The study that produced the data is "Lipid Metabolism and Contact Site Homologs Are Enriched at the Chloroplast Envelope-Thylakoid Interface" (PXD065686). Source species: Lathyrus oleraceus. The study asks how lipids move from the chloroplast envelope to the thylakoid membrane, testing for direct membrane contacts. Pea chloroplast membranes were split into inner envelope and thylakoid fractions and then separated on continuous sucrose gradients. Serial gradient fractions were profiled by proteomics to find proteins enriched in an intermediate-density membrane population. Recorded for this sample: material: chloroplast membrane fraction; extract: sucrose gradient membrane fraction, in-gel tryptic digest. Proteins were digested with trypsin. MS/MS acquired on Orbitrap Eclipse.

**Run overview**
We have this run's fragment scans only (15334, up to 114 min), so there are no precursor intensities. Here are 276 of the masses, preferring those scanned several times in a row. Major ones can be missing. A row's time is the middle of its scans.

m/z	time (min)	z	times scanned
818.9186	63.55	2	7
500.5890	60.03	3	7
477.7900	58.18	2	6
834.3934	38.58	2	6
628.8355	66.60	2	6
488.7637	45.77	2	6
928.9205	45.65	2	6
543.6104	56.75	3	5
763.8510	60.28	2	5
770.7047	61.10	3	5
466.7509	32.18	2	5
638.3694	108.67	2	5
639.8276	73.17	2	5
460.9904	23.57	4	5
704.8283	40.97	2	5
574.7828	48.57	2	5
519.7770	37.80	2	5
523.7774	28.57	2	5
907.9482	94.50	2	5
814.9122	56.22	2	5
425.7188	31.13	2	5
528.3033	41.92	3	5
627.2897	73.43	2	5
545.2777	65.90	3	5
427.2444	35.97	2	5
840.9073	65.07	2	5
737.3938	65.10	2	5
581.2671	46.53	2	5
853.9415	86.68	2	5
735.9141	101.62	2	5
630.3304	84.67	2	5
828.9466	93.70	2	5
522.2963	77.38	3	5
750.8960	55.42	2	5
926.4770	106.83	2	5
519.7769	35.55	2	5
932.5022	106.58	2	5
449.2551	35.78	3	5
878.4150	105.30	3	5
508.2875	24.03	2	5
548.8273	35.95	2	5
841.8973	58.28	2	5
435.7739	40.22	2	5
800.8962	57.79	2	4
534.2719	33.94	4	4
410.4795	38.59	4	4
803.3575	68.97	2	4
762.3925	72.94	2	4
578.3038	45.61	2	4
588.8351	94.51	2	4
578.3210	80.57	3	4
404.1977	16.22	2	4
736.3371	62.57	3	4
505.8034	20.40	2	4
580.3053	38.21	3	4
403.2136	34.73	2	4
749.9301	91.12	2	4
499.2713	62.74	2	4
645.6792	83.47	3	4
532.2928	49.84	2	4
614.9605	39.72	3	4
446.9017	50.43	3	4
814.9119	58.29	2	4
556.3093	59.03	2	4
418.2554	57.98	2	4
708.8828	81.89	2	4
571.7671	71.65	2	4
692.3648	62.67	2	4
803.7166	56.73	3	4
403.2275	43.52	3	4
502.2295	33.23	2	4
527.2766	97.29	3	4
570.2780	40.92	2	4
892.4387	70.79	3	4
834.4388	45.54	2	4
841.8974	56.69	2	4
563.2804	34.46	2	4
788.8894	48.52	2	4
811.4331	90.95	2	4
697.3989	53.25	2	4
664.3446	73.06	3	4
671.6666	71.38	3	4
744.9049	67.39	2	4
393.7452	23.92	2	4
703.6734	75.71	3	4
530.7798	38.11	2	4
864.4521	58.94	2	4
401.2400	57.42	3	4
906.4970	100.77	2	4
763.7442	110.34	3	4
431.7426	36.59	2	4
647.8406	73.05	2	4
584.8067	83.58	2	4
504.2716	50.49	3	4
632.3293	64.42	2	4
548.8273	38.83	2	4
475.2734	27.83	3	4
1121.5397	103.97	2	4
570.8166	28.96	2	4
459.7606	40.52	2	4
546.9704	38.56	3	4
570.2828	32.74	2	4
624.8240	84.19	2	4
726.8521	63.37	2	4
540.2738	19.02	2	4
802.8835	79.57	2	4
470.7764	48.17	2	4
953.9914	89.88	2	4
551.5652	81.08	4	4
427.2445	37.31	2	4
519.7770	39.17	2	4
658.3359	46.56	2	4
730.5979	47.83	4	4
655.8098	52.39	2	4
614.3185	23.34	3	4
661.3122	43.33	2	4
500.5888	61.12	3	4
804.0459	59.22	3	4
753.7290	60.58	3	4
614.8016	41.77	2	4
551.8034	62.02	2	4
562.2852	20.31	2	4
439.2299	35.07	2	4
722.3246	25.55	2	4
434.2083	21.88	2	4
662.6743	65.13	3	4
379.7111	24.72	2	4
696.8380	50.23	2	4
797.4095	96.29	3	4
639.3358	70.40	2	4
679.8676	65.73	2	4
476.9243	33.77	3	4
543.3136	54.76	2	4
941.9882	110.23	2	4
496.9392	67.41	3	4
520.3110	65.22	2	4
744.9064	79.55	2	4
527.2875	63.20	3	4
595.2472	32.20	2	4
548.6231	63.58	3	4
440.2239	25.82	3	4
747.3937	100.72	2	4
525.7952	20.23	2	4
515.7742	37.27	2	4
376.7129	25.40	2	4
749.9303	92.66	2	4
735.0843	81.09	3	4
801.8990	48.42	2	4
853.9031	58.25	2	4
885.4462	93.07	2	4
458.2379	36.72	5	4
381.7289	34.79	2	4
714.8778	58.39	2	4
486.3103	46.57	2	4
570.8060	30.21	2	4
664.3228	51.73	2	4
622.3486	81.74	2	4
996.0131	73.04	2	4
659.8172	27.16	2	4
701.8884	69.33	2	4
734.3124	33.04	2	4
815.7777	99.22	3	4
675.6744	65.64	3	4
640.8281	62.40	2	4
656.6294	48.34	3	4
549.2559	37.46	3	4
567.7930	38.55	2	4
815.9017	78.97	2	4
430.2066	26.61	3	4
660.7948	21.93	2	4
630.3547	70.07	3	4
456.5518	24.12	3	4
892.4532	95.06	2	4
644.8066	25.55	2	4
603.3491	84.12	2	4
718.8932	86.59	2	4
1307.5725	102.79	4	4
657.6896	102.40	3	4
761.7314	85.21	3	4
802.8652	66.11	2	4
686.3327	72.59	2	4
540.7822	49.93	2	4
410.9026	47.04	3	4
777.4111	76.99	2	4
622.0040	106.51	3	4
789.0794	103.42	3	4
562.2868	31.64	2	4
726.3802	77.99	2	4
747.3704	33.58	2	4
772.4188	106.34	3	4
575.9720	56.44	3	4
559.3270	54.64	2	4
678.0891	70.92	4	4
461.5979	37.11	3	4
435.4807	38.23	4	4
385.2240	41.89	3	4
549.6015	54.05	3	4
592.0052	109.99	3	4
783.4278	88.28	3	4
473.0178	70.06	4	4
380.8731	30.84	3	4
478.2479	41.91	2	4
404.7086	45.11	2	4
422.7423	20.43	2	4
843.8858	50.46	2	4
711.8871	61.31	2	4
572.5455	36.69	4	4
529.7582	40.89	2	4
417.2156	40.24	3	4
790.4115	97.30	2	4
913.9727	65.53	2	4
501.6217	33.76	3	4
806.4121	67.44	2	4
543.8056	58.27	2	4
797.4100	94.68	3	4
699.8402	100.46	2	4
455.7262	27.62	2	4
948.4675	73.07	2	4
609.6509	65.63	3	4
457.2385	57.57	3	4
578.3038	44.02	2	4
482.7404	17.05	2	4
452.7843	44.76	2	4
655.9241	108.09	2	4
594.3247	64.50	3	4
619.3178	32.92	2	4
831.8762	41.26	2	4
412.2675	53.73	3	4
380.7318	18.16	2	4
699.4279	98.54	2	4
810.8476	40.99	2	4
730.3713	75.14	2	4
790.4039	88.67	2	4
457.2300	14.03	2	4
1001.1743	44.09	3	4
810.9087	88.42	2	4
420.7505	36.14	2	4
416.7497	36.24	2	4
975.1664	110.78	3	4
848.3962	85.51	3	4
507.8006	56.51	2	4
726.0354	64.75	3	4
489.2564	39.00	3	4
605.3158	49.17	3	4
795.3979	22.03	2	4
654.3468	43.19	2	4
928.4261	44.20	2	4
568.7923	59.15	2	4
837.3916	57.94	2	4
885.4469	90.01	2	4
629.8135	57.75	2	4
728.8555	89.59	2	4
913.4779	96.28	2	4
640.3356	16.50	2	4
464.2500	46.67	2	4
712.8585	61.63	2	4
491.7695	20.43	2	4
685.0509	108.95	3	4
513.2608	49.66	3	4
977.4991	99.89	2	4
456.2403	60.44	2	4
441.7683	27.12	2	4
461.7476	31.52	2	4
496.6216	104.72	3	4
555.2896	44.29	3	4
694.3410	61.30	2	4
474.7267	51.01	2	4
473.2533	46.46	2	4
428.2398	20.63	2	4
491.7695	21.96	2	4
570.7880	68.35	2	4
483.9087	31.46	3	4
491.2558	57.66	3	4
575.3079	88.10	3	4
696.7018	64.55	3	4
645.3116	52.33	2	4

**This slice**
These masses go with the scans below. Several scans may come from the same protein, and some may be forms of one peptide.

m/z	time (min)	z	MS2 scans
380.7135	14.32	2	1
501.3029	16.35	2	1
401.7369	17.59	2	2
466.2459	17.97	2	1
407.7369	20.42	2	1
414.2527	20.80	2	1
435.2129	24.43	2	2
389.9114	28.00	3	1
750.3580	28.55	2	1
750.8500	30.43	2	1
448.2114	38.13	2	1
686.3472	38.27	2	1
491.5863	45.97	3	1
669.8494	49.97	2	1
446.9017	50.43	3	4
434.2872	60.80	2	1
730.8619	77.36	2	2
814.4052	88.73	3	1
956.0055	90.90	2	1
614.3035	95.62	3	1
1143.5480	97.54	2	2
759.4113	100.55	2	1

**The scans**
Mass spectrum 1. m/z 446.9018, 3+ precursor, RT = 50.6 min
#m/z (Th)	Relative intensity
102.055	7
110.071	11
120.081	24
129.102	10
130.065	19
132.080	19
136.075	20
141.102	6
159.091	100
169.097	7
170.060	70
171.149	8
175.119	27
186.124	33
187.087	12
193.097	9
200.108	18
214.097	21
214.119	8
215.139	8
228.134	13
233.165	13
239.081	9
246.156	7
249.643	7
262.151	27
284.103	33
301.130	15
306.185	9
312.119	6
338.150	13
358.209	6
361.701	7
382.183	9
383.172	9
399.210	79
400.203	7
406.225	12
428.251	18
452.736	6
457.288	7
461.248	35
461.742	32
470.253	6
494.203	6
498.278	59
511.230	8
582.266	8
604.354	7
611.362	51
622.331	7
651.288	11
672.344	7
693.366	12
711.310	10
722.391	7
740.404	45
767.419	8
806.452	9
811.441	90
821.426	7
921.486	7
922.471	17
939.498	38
Labelled peaks: E immonium 102.055, H immonium 110.071, W immonium 159.091, y1 175.119, internal NV-CO 186.124, y3++ 200.108, internal NV 214.119, internal VQ 228.134, y4++ 249.643, y2 262.151, b2-NH3 284.103, b2 301.130, y5++ 306.185, y6-H2O++ 361.701, b3-NH3 383.172, y3 399.210, y7++ 406.225, y8-H2O++ 461.248, y8-NH3++ 461.742, y8++ 470.253, y4 498.278, b4-NH3 511.230, b5-NH3 582.266, y5 611.362, b6-NH3 711.310, y6-H2O 722.391, y6 740.404, y7 811.441, y8-H2O 921.486, b8-H2O 922.471, y8 939.498
Best match: WNVQAELVHSR
P(correct): 0.99
Source protein: Chlorophyll a-b binding protein, chloroplastic (lhaB, Q41038)

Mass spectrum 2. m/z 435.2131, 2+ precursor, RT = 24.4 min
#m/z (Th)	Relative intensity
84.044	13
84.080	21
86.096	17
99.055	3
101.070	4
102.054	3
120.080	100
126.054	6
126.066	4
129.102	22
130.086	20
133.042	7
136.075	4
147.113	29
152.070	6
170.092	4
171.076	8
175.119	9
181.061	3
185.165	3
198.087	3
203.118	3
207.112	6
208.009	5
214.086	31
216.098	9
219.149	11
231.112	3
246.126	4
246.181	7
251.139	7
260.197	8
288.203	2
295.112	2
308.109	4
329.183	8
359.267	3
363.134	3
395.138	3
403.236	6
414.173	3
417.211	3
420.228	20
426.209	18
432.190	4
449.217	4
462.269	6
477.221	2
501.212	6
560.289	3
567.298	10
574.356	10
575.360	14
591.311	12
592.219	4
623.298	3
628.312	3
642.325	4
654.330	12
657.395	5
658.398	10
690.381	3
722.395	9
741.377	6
Labelled peaks: Q-NH3 immonium 84.044, K-NH3 immonium 84.080, L/I immonium 86.096, a1 101.070, F immonium 120.080, y1-H2O 129.102, y1-NH3 130.086, C(cam) immonium 133.042, y1 147.113, b2-H2O 198.087, b2 216.098, y2 260.197, internal FC[+57.0215] 308.109, internal SFC[+57.0215] 395.138, y3 420.228, p-H2O++ 426.209, b4-H2O 432.190, y4 567.298, b5-H2O 592.219, y5 654.330
Best match: QSSFC[+57.0215]LK
P(correct): 0.99
Source protein: Thioredoxin domain-containing protein (KIW84_063695, A0A9D4W8A5)

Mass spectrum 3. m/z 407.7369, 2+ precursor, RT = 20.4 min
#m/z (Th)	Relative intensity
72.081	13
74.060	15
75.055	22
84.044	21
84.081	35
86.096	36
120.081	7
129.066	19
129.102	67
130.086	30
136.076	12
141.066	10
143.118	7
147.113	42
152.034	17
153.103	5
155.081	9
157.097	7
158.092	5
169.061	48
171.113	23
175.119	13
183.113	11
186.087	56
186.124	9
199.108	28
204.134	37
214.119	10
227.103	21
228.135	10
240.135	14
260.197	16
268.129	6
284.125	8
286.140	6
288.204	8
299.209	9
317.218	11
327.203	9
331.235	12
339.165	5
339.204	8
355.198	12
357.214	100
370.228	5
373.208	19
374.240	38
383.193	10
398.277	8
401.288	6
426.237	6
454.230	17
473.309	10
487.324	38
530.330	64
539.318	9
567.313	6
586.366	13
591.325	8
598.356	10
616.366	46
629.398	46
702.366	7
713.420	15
Labelled peaks: V immonium 72.081, a1 74.060, E-H2O immonium 84.044, K-NH3 immonium 84.081, L/I immonium 86.096, y1-H2O 129.102, y1-NH3 130.086, y1 147.113, a2 171.113, b2 199.108, internal GVA 228.135, y2 260.197, internal EGV-H2O 268.129, internal PEG 284.125, internal EGV 286.140, y3 331.235, y7++ 357.214, internal PEGV 383.193, internal PEGVA 454.230, y5 487.324, internal PEGVAL 567.313, y6-H2O 598.356, y6 616.366, y7 713.420
Best match: TPEGVALK
P(correct): 0.99
Source protein: Enoyl reductase (ER) domain-containing protein (KIW84_074707, A0A9D5A093)
Likely also present: GQVGVGLGK [z=2] - b2 186.087, y2 204.134, y3 317.218, y4 374.240, y5 473.309, y6 530.330, y7 629.398

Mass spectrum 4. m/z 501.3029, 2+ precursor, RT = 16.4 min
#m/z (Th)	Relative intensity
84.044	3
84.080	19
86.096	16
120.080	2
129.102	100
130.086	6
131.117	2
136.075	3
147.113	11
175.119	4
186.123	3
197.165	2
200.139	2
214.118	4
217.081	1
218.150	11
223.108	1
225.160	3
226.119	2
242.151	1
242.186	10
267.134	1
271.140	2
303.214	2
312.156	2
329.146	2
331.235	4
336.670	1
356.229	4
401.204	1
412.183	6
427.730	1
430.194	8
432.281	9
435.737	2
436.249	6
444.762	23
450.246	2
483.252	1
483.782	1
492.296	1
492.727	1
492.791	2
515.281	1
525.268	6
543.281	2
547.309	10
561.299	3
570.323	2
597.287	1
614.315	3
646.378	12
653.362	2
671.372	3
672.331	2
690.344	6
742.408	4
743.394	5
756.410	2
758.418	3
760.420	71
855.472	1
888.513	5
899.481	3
Labelled peaks: K-NH3 immonium 84.080, L/I immonium 86.096, y1-H2O 129.102, y1-NH3 130.086, y1 147.113, internal NV-CO 186.123, y2-H2O 200.139, internal NV 214.118, internal DT 217.081, y2 218.150, b2-NH3 225.160, b2 242.186, internal NVD 329.146, y3 331.235, b3 356.229, internal DTIA 401.204, internal NVDT 430.194, y4 432.281, y8-NH3++ 436.249, y8++ 444.762, p-H2O++ 492.296, p-NH3++ 492.791, y5 547.309, b5 570.323, y6 646.378, b6-H2O 653.362, b6 671.372, y7-H2O 742.408, y7-NH3 743.394, y7 760.420, y8 888.513
Best match: LKNVDTIAK
P(correct): 0.99
Source protein: ATP synthase subunit O, mitochondrial (KIW84_055786, A0A9D5AKD5)

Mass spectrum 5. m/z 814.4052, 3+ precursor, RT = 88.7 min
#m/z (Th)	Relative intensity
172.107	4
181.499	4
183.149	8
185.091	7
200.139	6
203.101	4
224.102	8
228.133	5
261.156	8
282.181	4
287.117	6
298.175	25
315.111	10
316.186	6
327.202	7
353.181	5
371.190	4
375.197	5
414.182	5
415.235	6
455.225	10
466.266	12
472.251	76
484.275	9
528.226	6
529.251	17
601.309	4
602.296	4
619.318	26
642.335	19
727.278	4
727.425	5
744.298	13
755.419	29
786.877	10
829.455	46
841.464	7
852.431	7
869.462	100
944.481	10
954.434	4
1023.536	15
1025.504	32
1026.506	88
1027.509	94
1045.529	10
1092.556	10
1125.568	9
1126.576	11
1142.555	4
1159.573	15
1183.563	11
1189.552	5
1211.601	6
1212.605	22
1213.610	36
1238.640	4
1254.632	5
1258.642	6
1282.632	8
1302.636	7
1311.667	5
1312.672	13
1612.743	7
Labelled peaks: internal LN-CO 200.139, internal LN 228.133, y2 261.156, internal PGC[+57.0215] 315.111, y3 375.197, internal PGC[+57.0215]V 414.182, y7++ 415.235, y4-NH3 455.225, y4 472.251, internal PGC[+57.0215]VN 528.226, b4 529.251, y5-NH3 602.296, y5 619.318, b5 642.335, a6 727.425, b6 755.419, y14++ 786.877, y7 829.455, a7 841.464, b7-NH3 852.431, b7 869.462, y8 944.481, b9 1023.536, b18-NH3++ 1025.504, y9 1045.529, y10-NH3 1142.555, y10 1159.573, b10 1183.563, a11 1254.632, y11 1258.642, b11 1282.632, b14 1612.743
Best match: RWADILNPGC[+57.0215]VNTDPIFPNNK
P(correct): 0.99
Source protein: Chlorophyll a-b binding protein, chloroplastic (lhaB, Q41038)

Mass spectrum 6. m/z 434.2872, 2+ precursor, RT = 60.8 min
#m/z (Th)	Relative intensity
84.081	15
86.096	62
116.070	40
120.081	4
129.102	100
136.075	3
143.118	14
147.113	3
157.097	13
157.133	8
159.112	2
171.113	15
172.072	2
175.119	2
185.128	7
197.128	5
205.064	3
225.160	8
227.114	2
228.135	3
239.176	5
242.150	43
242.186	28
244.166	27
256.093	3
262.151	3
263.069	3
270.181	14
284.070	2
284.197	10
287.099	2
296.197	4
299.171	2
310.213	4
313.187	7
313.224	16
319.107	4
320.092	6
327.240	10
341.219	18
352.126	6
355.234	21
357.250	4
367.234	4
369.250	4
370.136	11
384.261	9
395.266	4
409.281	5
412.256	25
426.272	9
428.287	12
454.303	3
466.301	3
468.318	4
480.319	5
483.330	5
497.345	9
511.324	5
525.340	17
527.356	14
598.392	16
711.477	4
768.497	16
Labelled peaks: K-NH3 immonium 84.081, L/I immonium 86.096, y1 116.070, a2 129.102, internal GL-CO 143.118, b2 157.097, internal LA-CO 157.133, internal GL 171.113, internal LA 185.128, internal GLA 242.150, a3 242.186, y2 244.166, b3 270.181, internal LAV 284.197, a4 313.224, b4 341.219, internal LAVA 355.234, y3 357.250, y4 428.287, a6 483.330, b6 511.324, y5 527.356, y6 598.392, y7 711.477, y8 768.497
Best match: VGLAVALKP
P(correct): 0.99
Source protein: Uncharacterized protein (KIW84_043896, A0A9D4XIS5)

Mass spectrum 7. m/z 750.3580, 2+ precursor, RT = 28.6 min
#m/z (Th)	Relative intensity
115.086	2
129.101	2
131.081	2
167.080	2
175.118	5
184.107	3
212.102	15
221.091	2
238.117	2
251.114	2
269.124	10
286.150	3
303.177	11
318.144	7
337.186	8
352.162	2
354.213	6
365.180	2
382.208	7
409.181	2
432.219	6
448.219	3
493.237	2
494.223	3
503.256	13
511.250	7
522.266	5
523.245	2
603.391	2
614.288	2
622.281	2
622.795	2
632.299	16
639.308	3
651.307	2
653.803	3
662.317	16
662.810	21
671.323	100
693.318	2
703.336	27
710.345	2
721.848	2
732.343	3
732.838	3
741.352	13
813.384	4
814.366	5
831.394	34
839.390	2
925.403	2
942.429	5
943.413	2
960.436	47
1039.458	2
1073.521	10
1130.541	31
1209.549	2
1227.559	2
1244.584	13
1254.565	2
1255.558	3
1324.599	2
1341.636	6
Labelled peaks: a2 131.081, y1 175.118, internal PN-CO 184.107, internal PN 212.102, b3-H2O 238.117, internal PNG 269.124, y2-NH3 286.150, y2 303.177, b4-H2O 352.162, internal PNGL 382.208, b5-H2O 409.181, y3 432.219, y4 503.256, internal PNGLE 511.250, b6-H2O 522.266, b6-NH3 523.245, y5-H2O 614.288, y11++ 622.795, y5 632.299, internal PNGLEQ 639.308, b7-H2O 651.307, y12-H2O++ 662.317, y12-NH3++ 662.810, y12++ 671.323, y6 703.336, y13++ 721.848, p-H2O++ 741.352, y7-H2O 813.384, y7-NH3 814.366, y7 831.394, y8-H2O 942.429, y8-NH3 943.413, y8 960.436, y9 1073.521, y10 1130.541, y11-NH3 1227.559, y11 1244.584, y12-NH3 1324.599, y12 1341.636
Best match: GTPNGLEQAEAEQR
P(correct): 0.99
Source protein: Thioredoxin domain-containing protein (KIW84_063695, A0A9D4W8A5)

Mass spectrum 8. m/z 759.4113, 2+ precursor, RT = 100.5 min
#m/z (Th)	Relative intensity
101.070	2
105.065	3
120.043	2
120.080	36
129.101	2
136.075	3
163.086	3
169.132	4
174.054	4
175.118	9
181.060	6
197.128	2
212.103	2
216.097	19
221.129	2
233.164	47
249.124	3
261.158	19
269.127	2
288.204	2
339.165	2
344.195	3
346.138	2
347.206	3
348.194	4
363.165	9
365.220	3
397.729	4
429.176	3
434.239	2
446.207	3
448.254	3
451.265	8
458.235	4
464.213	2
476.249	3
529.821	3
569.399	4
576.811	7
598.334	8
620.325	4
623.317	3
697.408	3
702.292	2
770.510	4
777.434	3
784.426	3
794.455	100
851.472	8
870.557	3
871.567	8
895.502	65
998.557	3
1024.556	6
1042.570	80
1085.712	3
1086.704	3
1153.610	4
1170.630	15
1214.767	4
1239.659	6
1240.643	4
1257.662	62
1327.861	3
Labelled peaks: Q immonium 101.070, F immonium 120.080, Y immonium 136.075, internal PV-CO 169.132, y1 175.118, internal PV 197.128, internal SQ 216.097, internal FT-CO 221.129, a2 233.164, internal FT 249.124, b2 261.158, y2 288.204, internal PVF 344.195, b3 348.194, internal SQF 363.165, y6++ 397.729, y3-NH3 434.239, y7++ 448.254, y3 451.265, b4-H2O 458.235, internal SQFT 464.213, b4 476.249, y9-H2O++ 576.811, y4 598.334, y10-H2O++ 620.325, b5 623.317, y5 697.408, y6-NH3 777.434, y6 794.455, y7 895.502, y8-H2O 1024.556, y8 1042.570, y9-NH3 1153.610, y9 1170.630, y10-H2O 1239.659, y10-NH3 1240.643, y10 1257.662
Best match: FLSQFTPVFYIR
P(correct): 0.99
Source protein: Protein LOW PSII ACCUMULATION 3 (KIW84_076939, A0A9D4W0I5)

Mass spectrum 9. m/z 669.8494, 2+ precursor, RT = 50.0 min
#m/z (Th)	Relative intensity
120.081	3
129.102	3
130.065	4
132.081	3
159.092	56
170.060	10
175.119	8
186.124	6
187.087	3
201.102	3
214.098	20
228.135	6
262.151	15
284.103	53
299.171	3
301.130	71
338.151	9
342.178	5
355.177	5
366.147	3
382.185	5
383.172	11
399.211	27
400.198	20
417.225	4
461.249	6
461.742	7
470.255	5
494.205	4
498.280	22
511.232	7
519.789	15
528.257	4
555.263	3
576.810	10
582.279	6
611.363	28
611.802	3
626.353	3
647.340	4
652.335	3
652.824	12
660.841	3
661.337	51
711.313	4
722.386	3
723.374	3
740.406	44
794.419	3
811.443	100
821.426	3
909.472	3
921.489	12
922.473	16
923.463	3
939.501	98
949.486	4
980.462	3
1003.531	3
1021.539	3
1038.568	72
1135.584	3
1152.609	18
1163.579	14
Same neutral mass as scan 1, at another charge. The peaks in common include that scan's y2, y3, y4, y5, y6, y7, y8 and y8++.
Labelled peaks: W immonium 159.092, y1 175.119, internal VQ 228.135, y2 262.151, b2-NH3 284.103, internal VQA 299.171, b2 301.130, internal NVQ 342.178, b3-H2O 382.185, b3-NH3 383.172, y3 399.211, b3 400.198, y8-H2O++ 461.249, y8-NH3++ 461.742, y8++ 470.255, y4 498.280, b4-NH3 511.232, y9++ 519.789, b4 528.257, y10++ 576.810, y5 611.363, p-H2O++ 660.841, p-NH3++ 661.337, b6-NH3 711.313, y6-NH3 723.374, y6 740.406, y7-NH3 794.419, y7 811.443, y8-H2O 921.489, b8-H2O 922.473, b8-NH3 923.463, y8 939.501, y9-NH3 1021.539, y9 1038.568, y10-NH3 1135.584, y10 1152.609
Best match: WNVQAELVHSR
P(correct): 0.99
Source protein: Chlorophyll a-b binding protein, chloroplastic (lhaB, Q41038)

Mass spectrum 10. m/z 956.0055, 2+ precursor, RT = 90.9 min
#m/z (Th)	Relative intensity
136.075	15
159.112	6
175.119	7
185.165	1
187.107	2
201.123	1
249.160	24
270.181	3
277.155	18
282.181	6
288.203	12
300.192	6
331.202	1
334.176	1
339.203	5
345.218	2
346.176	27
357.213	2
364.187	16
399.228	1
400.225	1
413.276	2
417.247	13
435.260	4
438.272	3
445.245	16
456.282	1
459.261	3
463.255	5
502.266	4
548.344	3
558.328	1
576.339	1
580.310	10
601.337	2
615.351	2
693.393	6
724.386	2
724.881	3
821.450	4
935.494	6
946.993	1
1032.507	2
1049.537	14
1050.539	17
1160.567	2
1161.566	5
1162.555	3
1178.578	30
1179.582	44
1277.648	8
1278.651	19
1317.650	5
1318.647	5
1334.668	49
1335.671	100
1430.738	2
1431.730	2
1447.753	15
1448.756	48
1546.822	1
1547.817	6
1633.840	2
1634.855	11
Labelled peaks: -
Best match: none found
Some peaks fit a peptide that may have been co-isolated: YLSVLGVENNQLYELR [z=2] - y1 175.119, b2 277.155, y2 288.203, b3 364.187, y3 417.247, b4 463.255, b5 576.339, y4 580.310, y5 693.393, y6 821.450, y7 935.494, y8 1049.537, y9 1178.578, y10 1277.648, y11 1334.668, y12 1447.753, y13 1546.822

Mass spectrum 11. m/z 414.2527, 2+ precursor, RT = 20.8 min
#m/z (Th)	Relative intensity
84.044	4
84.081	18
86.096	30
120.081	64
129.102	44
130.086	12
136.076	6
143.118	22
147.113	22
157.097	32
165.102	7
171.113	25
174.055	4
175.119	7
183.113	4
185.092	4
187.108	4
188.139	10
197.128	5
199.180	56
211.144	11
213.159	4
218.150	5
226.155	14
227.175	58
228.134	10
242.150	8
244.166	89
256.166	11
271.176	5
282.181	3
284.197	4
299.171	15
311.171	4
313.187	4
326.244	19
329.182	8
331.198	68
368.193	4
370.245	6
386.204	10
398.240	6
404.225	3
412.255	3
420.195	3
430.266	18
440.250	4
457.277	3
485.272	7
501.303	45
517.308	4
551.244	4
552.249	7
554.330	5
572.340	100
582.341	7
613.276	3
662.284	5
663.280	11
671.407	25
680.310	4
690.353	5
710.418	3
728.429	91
Labelled peaks: K-NH3 immonium 84.081, a2 129.102, y1-NH3 130.086, internal VA-CO 143.118, y1 147.113, b2 157.097, internal VA 171.113, internal SP 185.092, internal VS 187.108, y2-H2O 226.155, internal GVA 228.134, y5-H2O++ 242.150, y2 244.166, b3 256.166, internal GVAA 299.171, y3-H2O 313.187, internal AAVS 329.182, y3 331.198, a5 370.245, b5 398.240, y4-H2O 412.255, y4 430.266, y5 501.303, y6-H2O 554.330, y6 572.340, y7 671.407, y8-H2O 710.418, y8 728.429
Best match: VGVAAVSPK
P(correct): 0.99
Source protein: Chlorophyll a-b binding protein, chloroplastic (KIW84_015744, A0A9D5BRN9)

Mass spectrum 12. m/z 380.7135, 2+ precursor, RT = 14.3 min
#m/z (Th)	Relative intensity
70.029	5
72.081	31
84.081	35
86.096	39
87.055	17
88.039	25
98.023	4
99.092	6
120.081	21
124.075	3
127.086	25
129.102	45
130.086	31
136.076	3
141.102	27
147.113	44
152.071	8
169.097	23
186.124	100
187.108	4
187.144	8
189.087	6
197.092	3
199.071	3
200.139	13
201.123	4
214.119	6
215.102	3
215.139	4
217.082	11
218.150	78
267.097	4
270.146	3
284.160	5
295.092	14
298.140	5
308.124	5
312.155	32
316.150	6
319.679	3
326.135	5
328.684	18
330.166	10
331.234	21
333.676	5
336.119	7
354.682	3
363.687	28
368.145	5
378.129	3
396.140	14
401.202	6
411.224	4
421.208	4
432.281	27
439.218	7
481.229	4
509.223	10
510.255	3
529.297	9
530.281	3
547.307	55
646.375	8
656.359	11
Against scan 4, the neutral mass is about 241.18 Da lighter. Shared peaks include that scan's y1, y2, y3, y4, y5 and y6.
Labelled peaks: V immonium 72.081, K-NH3 immonium 84.081, L/I immonium 86.096, a1 87.055, D immonium 88.039, y1-H2O 129.102, y1-NH3 130.086, y1 147.113, a2 186.124, internal VD-CO 187.108, internal TI-CO 187.144, internal DT-CO 189.087, b2-NH3 197.092, internal DT-H2O 199.071, y2-H2O 200.139, y2-NH3 201.123, b2 214.119, internal VD 215.102, internal TI 215.139, internal DT 217.082, y2 218.150, internal VDT-H2O 298.140, internal DTI-H2O 312.155, internal VDT 316.150, internal DTI 330.166, y3 331.234, internal DTIA 401.202, y4 432.281, y5-H2O 529.297, y5-NH3 530.281, y5 547.307, y6 646.375
Best match: NVDTIAK
P(correct): 0.99
Source protein: ATP synthase subunit O, mitochondrial (KIW84_055786, A0A9D5AKD5)

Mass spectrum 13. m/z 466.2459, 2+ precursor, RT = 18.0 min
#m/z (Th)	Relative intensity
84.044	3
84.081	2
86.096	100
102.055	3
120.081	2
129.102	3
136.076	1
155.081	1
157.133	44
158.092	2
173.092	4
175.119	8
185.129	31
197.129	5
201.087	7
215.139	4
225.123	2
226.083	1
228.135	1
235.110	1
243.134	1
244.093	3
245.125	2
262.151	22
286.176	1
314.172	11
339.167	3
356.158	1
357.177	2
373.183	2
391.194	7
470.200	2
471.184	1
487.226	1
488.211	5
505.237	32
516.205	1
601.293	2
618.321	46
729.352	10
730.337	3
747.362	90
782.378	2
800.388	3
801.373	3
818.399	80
Labelled peaks: E-H2O immonium 84.044, L/I immonium 86.096, E immonium 102.055, a2 157.133, y1-NH3 158.092, internal AE-CO 173.092, y1 175.119, b2 185.129, internal AE 201.087, internal EL-CO 215.139, internal EL-H2O 225.123, internal NE-H2O 226.083, internal LN 228.135, internal EL 243.134, internal NE 244.093, y2-NH3 245.125, y2 262.151, a3 286.176, b3 314.172, internal ELN-H2O 339.167, internal ELN 357.177, y3-H2O 373.183, y3 391.194, y4-H2O 487.226, y4-NH3 488.211, y4 505.237, y5-NH3 601.293, y5 618.321, y6-H2O 729.352, y6-NH3 730.337, y6 747.362, y7-H2O 800.388, y7-NH3 801.373, y7 818.399
Best match: IAELNESR
P(correct): 0.99
Source protein: Uncharacterized protein (KIW84_014266, A0A9D5BMM8)

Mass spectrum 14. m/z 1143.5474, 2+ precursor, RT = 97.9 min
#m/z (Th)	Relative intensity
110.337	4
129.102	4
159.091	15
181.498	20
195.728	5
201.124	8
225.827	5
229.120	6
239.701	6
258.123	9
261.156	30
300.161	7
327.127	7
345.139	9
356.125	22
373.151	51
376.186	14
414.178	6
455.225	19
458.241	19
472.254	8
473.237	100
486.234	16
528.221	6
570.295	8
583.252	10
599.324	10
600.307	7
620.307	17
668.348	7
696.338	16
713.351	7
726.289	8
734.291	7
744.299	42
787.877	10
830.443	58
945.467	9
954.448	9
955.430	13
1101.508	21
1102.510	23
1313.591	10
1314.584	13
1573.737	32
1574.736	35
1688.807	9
Labelled peaks: y1-H2O 129.102, W immonium 159.091, internal DI-CO 201.124, internal DI 229.120, b2 258.123, y2 261.156, b3 373.151, y3 376.186, internal PGC[+57.0215]V 414.178, y4-H2O 455.225, a4 458.241, y4 473.237, b4 486.234, internal PGC[+57.0215]VN 528.221, internal PIFPN[+0.9840] 570.295, b5 599.324, y5 620.307, b6-NH3 696.338, b6 713.351, y7 830.443, y8 945.467, y14 1573.737, y14 iso1 1574.736
Best match: WADILNPGC[+57.0215]VNTDPIFPN[+0.9840]NK
P(correct): 0.95
Source protein: Chlorophyll a-b binding protein, chloroplastic (lhaB, Q41038)

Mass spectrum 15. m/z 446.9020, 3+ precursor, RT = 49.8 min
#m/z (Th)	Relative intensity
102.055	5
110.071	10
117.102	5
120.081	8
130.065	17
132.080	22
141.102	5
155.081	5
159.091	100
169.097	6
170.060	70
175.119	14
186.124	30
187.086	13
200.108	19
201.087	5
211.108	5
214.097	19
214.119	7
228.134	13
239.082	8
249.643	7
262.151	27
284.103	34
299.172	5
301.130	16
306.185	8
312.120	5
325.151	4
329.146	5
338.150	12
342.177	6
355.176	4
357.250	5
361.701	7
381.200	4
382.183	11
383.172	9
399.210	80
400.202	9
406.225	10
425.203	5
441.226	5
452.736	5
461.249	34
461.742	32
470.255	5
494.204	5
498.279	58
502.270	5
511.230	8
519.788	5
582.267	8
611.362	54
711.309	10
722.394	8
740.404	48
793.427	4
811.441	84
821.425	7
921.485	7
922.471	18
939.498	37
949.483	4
Same neutral mass as scan 9, in a different charge state and at about the same time. Shared peaks include that scan's y3, y4, y5, y6, y7, y8, y8++ and y9++.
Labelled peaks: E immonium 102.055, H immonium 110.071, W immonium 159.091, y1 175.119, internal NV-CO 186.124, y3++ 200.108, internal AE 201.087, internal NV 214.119, internal VQ 228.134, y4++ 249.643, y2 262.151, b2-NH3 284.103, internal VQA 299.172, b2 301.130, y5++ 306.185, internal QAE 329.146, internal NVQ 342.177, y6-H2O++ 361.701, y3-H2O 381.200, b3-H2O 382.183, b3-NH3 383.172, y3 399.210, b3 400.202, y7++ 406.225, p-NH3+++ 441.226, y8-H2O++ 461.249, y8-NH3++ 461.742, y8++ 470.255, y4 498.279, b4-NH3 511.230, y9++ 519.788, b5-NH3 582.267, y5 611.362, b6-NH3 711.309, y6-H2O 722.394, y6 740.404, y7-H2O 793.427, y7 811.441, y8-H2O 921.485, b8-H2O 922.471, y8 939.498
Best match: WNVQAELVHSR
P(correct): 0.99
Source protein: Chlorophyll a-b binding protein, chloroplastic (lhaB, Q41038)

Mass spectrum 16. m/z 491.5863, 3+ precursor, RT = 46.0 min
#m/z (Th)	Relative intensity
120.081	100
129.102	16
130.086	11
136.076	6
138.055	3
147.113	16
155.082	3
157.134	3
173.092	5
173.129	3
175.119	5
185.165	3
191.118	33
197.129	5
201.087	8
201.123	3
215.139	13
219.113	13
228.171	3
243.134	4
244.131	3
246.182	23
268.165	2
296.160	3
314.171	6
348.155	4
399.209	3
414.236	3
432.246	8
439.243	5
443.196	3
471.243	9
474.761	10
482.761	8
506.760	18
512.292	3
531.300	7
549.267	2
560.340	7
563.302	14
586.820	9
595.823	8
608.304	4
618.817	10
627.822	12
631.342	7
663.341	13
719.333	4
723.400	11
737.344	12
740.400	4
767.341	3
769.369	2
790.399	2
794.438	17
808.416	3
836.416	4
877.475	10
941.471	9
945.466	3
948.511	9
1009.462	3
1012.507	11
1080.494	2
Labelled peaks: F immonium 120.081, y1-H2O 129.102, y1-NH3 130.086, Y immonium 136.076, y1 147.113, internal AE-CO 173.092, a2 191.118, internal AE 201.087, internal EL-CO 215.139, b2 219.113, y2-H2O 228.171, internal EL 243.134, y2 246.182, internal AEL-H2O 296.160, internal AEL 314.171, b3 348.155, y4-H2O 414.236, y4 432.246, y8-CH4SO++ 439.243, y8++ 471.243, y9-CH4SO++ 474.761, y9++ 506.760, y10-CH4SO++ 531.300, y5 560.340, y10++ 563.302, y11-CH4SO++ 595.823, y11-H2O++ 618.817, y11++ 627.822, y12-CH4SO++ 631.342, y12++ 663.341, y6 723.400, y7 794.438, y8-CH4SO 877.475, y8 941.471, y9-CH4SO 948.511, y9 1012.507
Best match: FAELAM[+15.9949]AYKGEVK
P(correct): 0.99
Source protein: ATP synthase subunit O, mitochondrial (KIW84_055786, A0A9D5AKD5)

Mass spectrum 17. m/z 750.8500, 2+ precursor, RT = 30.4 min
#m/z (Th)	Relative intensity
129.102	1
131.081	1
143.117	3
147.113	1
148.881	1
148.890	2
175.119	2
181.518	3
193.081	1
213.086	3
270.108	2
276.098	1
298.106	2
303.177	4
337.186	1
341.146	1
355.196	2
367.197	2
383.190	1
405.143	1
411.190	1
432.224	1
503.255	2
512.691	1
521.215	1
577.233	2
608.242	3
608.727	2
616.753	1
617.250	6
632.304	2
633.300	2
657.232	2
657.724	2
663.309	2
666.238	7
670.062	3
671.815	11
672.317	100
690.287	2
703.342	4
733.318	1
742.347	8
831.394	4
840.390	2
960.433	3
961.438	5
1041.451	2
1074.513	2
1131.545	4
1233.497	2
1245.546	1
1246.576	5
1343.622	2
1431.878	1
Against scan 7, the neutral mass is about 0.98 Da heavier. The peaks in common include that scan's y1, y2, y3, y4, y5 and y6. Shifted by that mass, divided by the ion's charge: scan 7's y8 to 961.438, y9 to 1074.513, y10 to 1131.545, y12++ to 671.815.
Labelled peaks: a2 131.081, y1 175.119, y2 303.177, y3 432.224, y4 503.255, y5 632.304, y12-NH3++ 663.309, y12++ 671.815, y6 703.342, p-NH3++ 742.347, y8 961.438, y9 1074.513, y10 1131.545
Best match: GTPNGLEQ[+0.9840]AEAEQR
P(correct): 0.70
Lower-ranked matches: GTPN[+0.9840]GLEQAEAEQR - 0.05
Source protein: Thioredoxin domain-containing protein (KIW84_063695, A0A9D4W8A5), if the peptide is right

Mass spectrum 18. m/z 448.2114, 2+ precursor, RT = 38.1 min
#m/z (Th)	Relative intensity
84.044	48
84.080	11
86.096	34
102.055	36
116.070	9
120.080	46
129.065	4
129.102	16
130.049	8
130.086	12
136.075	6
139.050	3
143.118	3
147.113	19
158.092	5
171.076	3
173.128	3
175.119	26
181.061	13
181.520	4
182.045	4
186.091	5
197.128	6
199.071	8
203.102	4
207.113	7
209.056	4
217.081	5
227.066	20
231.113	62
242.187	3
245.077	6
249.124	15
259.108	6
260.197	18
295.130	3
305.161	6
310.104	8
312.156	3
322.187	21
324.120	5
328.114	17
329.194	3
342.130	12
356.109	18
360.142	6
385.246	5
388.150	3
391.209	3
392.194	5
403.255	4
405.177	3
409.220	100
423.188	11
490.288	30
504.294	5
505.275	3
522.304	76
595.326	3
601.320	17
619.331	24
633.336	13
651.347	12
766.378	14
Labelled peaks: E-H2O immonium 84.044, L/I immonium 86.096, a1 102.055, F immonium 120.080, y1-NH3 158.092, y1 175.119, a2 217.081, b2-H2O 227.066, b2 245.077, b3-H2O 356.109, y3-H2O 391.209, y3-NH3 392.194, y3 409.220, y4-H2O 504.294, y4-NH3 505.275, y4 522.304, y5-H2O 633.336, y5 651.347, y6 766.378
Best match: EDEIFSR
P(correct): 0.80
Lower-ranked matches: EDEISFR - 0.20
Source protein: Pyruvate, phosphate dikinase (KIW84_041071, A0A9D4X997), if the peptide is right

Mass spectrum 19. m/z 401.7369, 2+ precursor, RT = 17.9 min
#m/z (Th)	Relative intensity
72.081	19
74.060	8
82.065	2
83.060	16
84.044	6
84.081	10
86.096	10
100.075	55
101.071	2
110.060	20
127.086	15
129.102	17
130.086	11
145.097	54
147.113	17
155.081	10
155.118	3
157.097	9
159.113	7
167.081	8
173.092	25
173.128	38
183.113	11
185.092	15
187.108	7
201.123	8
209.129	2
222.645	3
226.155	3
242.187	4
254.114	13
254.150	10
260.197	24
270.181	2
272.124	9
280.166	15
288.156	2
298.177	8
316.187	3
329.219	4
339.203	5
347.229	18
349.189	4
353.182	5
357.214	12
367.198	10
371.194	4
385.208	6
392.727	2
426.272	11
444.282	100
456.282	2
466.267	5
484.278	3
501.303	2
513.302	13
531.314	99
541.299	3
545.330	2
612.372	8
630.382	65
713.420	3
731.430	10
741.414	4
Labelled peaks: V immonium 72.081, E-H2O immonium 84.044, K-NH3 immonium 84.081, L/I immonium 86.096, y1-H2O 129.102, y1-NH3 130.086, y1 147.113, y2-H2O 242.187, y2 260.197, a3 329.219, b3-H2O 339.203, b3 357.214, p-H2O++ 392.727, y5 545.330
Best match: KEVDALK
P(correct): 0.35
Lower-ranked matches: KPTESLK - 0.05
Source protein: CRC domain-containing protein (KIW84_011108, A0A9D5BEM4), if the peptide is right

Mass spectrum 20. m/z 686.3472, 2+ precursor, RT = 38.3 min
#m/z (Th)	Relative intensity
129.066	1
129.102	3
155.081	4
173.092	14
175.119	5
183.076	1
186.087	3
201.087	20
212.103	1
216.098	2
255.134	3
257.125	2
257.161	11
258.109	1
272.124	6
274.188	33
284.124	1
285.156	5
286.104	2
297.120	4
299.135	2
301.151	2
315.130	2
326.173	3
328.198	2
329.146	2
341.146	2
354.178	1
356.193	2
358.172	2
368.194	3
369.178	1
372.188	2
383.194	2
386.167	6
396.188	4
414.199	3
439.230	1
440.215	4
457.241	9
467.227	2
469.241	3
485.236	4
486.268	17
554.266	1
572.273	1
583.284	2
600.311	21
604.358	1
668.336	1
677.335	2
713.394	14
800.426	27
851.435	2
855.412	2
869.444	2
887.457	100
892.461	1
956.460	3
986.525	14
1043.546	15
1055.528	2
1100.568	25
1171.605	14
Labelled peaks: internal AG 129.066, a2 173.092, y1 175.119, b2-H2O 183.076, internal AGG 186.087, b2 201.087, internal NP 212.103, y2-NH3 257.161, internal EAG 258.109, b3 272.124, y2 274.188, internal AGGV 285.156, a4 301.151, internal EAGG 315.130, b4 329.146, a5 358.172, y3-NH3 372.188, b5 386.167, internal INPD 440.215, a6 457.241, b6-H2O 467.227, y4-NH3 469.241, b6 485.236, y4 486.268, b7 572.273, y5-NH3 583.284, y5 600.311, p-H2O++ 677.335, y6 713.394, y7 800.426, y8-H2O 869.444, y8 887.457, y9 986.525, y10 1043.546, y11 1100.568, y12 1171.605
Best match: AEAGGVSSINPDVR
P(correct): 0.99
Source protein: Iron-binding zinc finger CDGSH type domain-containing protein (KIW84_013139, A0A9D5BJR6)

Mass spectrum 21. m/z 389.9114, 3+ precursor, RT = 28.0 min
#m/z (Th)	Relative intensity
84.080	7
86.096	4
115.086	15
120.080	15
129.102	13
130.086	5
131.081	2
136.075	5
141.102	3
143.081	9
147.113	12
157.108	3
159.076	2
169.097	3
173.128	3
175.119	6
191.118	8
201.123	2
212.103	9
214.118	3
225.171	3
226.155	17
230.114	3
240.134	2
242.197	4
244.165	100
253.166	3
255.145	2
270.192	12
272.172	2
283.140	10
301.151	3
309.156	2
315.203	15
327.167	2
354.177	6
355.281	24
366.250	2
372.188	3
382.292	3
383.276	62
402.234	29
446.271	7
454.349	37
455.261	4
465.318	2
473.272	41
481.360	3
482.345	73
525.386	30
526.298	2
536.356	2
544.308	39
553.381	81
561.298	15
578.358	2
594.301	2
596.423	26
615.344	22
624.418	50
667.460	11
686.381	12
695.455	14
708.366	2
Labelled peaks: K-NH3 immonium 84.080, L/I immonium 86.096, internal AA-CO 115.086, y1-H2O 129.102, y1-NH3 130.086, internal AS-CO 131.081, internal AP-CO 141.102, internal AA 143.081, y1 147.113, internal AS 159.076, internal AP 169.097, internal AAS-H2O 212.103, internal AAA 214.118, y2-H2O 226.155, internal AAS 230.114, a2 242.197, y2 244.165, b2-NH3 253.166, b2 270.192, internal AAAS 301.151, y3 315.203, internal ASAP 327.167, a3 355.281, b3-NH3 366.250, b3 383.276, y4 402.234, a4 454.349, y5-H2O 455.261, b4-NH3 465.318, y5 473.272, b4 482.345, a5 525.386, y6-H2O 526.298, b5-NH3 536.356, y6 544.308, b5 553.381, a6 596.423, y7 615.344, b6 624.418, a7 667.460, y8 686.381, b7 695.455
Best match: RLIVAAAASAPK
P(correct): 0.99
Source protein: Chlorophyll a-b binding protein, chloroplastic (KIW84_015744, A0A9D5BRN9)

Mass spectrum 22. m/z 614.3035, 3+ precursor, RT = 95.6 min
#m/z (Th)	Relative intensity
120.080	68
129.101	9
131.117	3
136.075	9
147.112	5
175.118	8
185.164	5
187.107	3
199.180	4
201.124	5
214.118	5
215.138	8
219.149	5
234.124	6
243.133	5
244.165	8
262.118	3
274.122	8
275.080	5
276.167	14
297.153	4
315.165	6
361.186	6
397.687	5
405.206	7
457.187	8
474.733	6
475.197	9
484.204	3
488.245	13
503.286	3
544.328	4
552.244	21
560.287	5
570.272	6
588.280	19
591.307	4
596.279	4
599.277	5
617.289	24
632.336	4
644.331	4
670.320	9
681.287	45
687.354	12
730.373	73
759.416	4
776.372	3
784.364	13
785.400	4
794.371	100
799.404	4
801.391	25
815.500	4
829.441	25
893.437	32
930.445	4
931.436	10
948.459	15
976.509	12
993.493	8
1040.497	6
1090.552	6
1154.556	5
Labelled peaks: F immonium 120.080, y1 175.118, internal SL 201.124, internal VN 214.118, internal LE-CO 215.138, internal NF-CO 234.124, internal LE 243.133, internal NF 262.118, b2 274.122, internal C[+57.0215]N 275.080, y2 276.167, internal NSL-H2O 297.153, internal NSL 315.165, internal VNF 361.186, y6++ 397.687, y3 405.206, b4-H2O 457.187, b4 475.197, y4-CH4SO 488.245, y4 552.244, a5 560.287, b5-H2O 570.272, b5 588.280, y5-CH4SO 617.289, b6-NH3 670.320, y5 681.287, b6 687.354, y6-CH4SO 730.373, b7-NH3 784.364, y6 794.371, b7 801.391, y7-CH4SO 829.441, y7 893.437, b8-H2O 930.445, b8-NH3 931.436, b8 948.459, y8-CH4SO 976.509, y8 1040.497, y9-CH4SO 1090.552, y9 1154.556
Best match: LC[+57.0215]NSLVNFVLEM[+15.9949]ETR
P(correct): 0.99
Source protein: Thioredoxin domain-containing protein (KIW84_063695, A0A9D4W8A5)

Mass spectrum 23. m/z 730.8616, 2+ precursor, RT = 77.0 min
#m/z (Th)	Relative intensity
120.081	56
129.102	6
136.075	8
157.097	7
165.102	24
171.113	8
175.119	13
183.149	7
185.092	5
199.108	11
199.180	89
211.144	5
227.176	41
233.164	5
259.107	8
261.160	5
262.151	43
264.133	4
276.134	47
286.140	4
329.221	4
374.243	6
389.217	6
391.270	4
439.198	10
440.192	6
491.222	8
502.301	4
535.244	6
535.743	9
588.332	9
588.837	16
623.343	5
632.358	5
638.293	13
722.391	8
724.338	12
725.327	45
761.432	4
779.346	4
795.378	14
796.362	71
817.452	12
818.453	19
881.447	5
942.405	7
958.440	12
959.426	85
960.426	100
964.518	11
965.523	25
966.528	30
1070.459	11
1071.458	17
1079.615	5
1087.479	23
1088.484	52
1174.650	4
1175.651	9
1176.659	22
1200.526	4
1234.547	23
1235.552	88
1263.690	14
Labelled peaks: -
Best match: unassigned

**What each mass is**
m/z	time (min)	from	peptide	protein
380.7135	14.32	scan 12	NVDTIAK	ATP synthase subunit O, mitochondrial (A0A9D5AKD5)
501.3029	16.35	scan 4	LKNVDTIAK	ATP synthase subunit O, mitochondrial (A0A9D5AKD5)
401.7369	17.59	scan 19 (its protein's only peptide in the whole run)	KEVDALK (only a guess)	CRC domain-containing protein (A0A9D5BEM4), if the peptide is right (rests on one peptide)
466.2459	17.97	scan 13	IAELNESR	Uncharacterized protein (A0A9D5BMM8)
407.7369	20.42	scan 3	TPEGVALK	Enoyl reductase (ER) domain-containing protein (A0A9D5A093)
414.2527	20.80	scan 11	VGVAAVSPK	Chlorophyll a-b binding protein, chloroplastic (A0A9D5BRN9)
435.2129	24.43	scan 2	QSSFC[+57.0215]LK	Thioredoxin domain-containing protein (A0A9D4W8A5)
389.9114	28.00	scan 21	RLIVAAAASAPK	Chlorophyll a-b binding protein, chloroplastic (A0A9D5BRN9)
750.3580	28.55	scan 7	GTPNGLEQAEAEQR	Thioredoxin domain-containing protein (A0A9D4W8A5)
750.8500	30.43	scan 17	GTPNGLEQ[+0.9840]AEAEQR (uncertain)	Thioredoxin domain-containing protein (A0A9D4W8A5), if the peptide is right
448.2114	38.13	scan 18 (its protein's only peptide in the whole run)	EDEIFSR (uncertain)	Pyruvate, phosphate dikinase (A0A9D4X997), if the peptide is right (rests on one peptide)
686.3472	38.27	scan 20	AEAGGVSSINPDVR	Iron-binding zinc finger CDGSH type domain-containing protein (A0A9D5BJR6)
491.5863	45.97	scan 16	FAELAM[+15.9949]AYKGEVK	ATP synthase subunit O, mitochondrial (A0A9D5AKD5)
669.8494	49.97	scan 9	WNVQAELVHSR	lhaB
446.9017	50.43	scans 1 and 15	WNVQAELVHSR	lhaB
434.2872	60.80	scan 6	VGLAVALKP	Uncharacterized protein (A0A9D4XIS5)
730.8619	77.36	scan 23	not assigned	-
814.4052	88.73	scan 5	RWADILNPGC[+57.0215]VNTDPIFPNNK	lhaB
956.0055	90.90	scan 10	not assigned	-
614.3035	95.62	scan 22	LC[+57.0215]NSLVNFVLEM[+15.9949]ETR	Thioredoxin domain-containing protein (A0A9D4W8A5)
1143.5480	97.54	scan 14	WADILNPGC[+57.0215]VNTDPIFPN[+0.9840]NK	lhaB
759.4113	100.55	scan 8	FLSQFTPVFYIR	Protein LOW PSII ACCUMULATION 3 (A0A9D4W0I5)

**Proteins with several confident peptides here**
- Scans 1, 5, 9, 14 and 15: 3 peptides of Chlorophyll a-b binding protein, chloroplastic (lhaB, Q41038). These scans cover residues 101-111 and 167-187 of its 269 residues.
- Scans 2, 7 and 22: 3 peptides of Thioredoxin domain-containing protein (KIW84_063695, A0A9D4W8A5). These scans cover residues 27-33, 113-126 and 150-164 of its 235 residues. Scan 17 may belong here too.
- Scans 4, 12 and 16: 3 peptides of ATP synthase subunit O, mitochondrial (KIW84_055786, A0A9D5AKD5). These scans cover residues 145-153 and 155-167 of its 244 residues.
- Scans 11 and 21: 2 peptides of Chlorophyll a-b binding protein, chloroplastic (KIW84_015744, A0A9D5BRN9). These scans cover residues 36-56 of its 260 residues.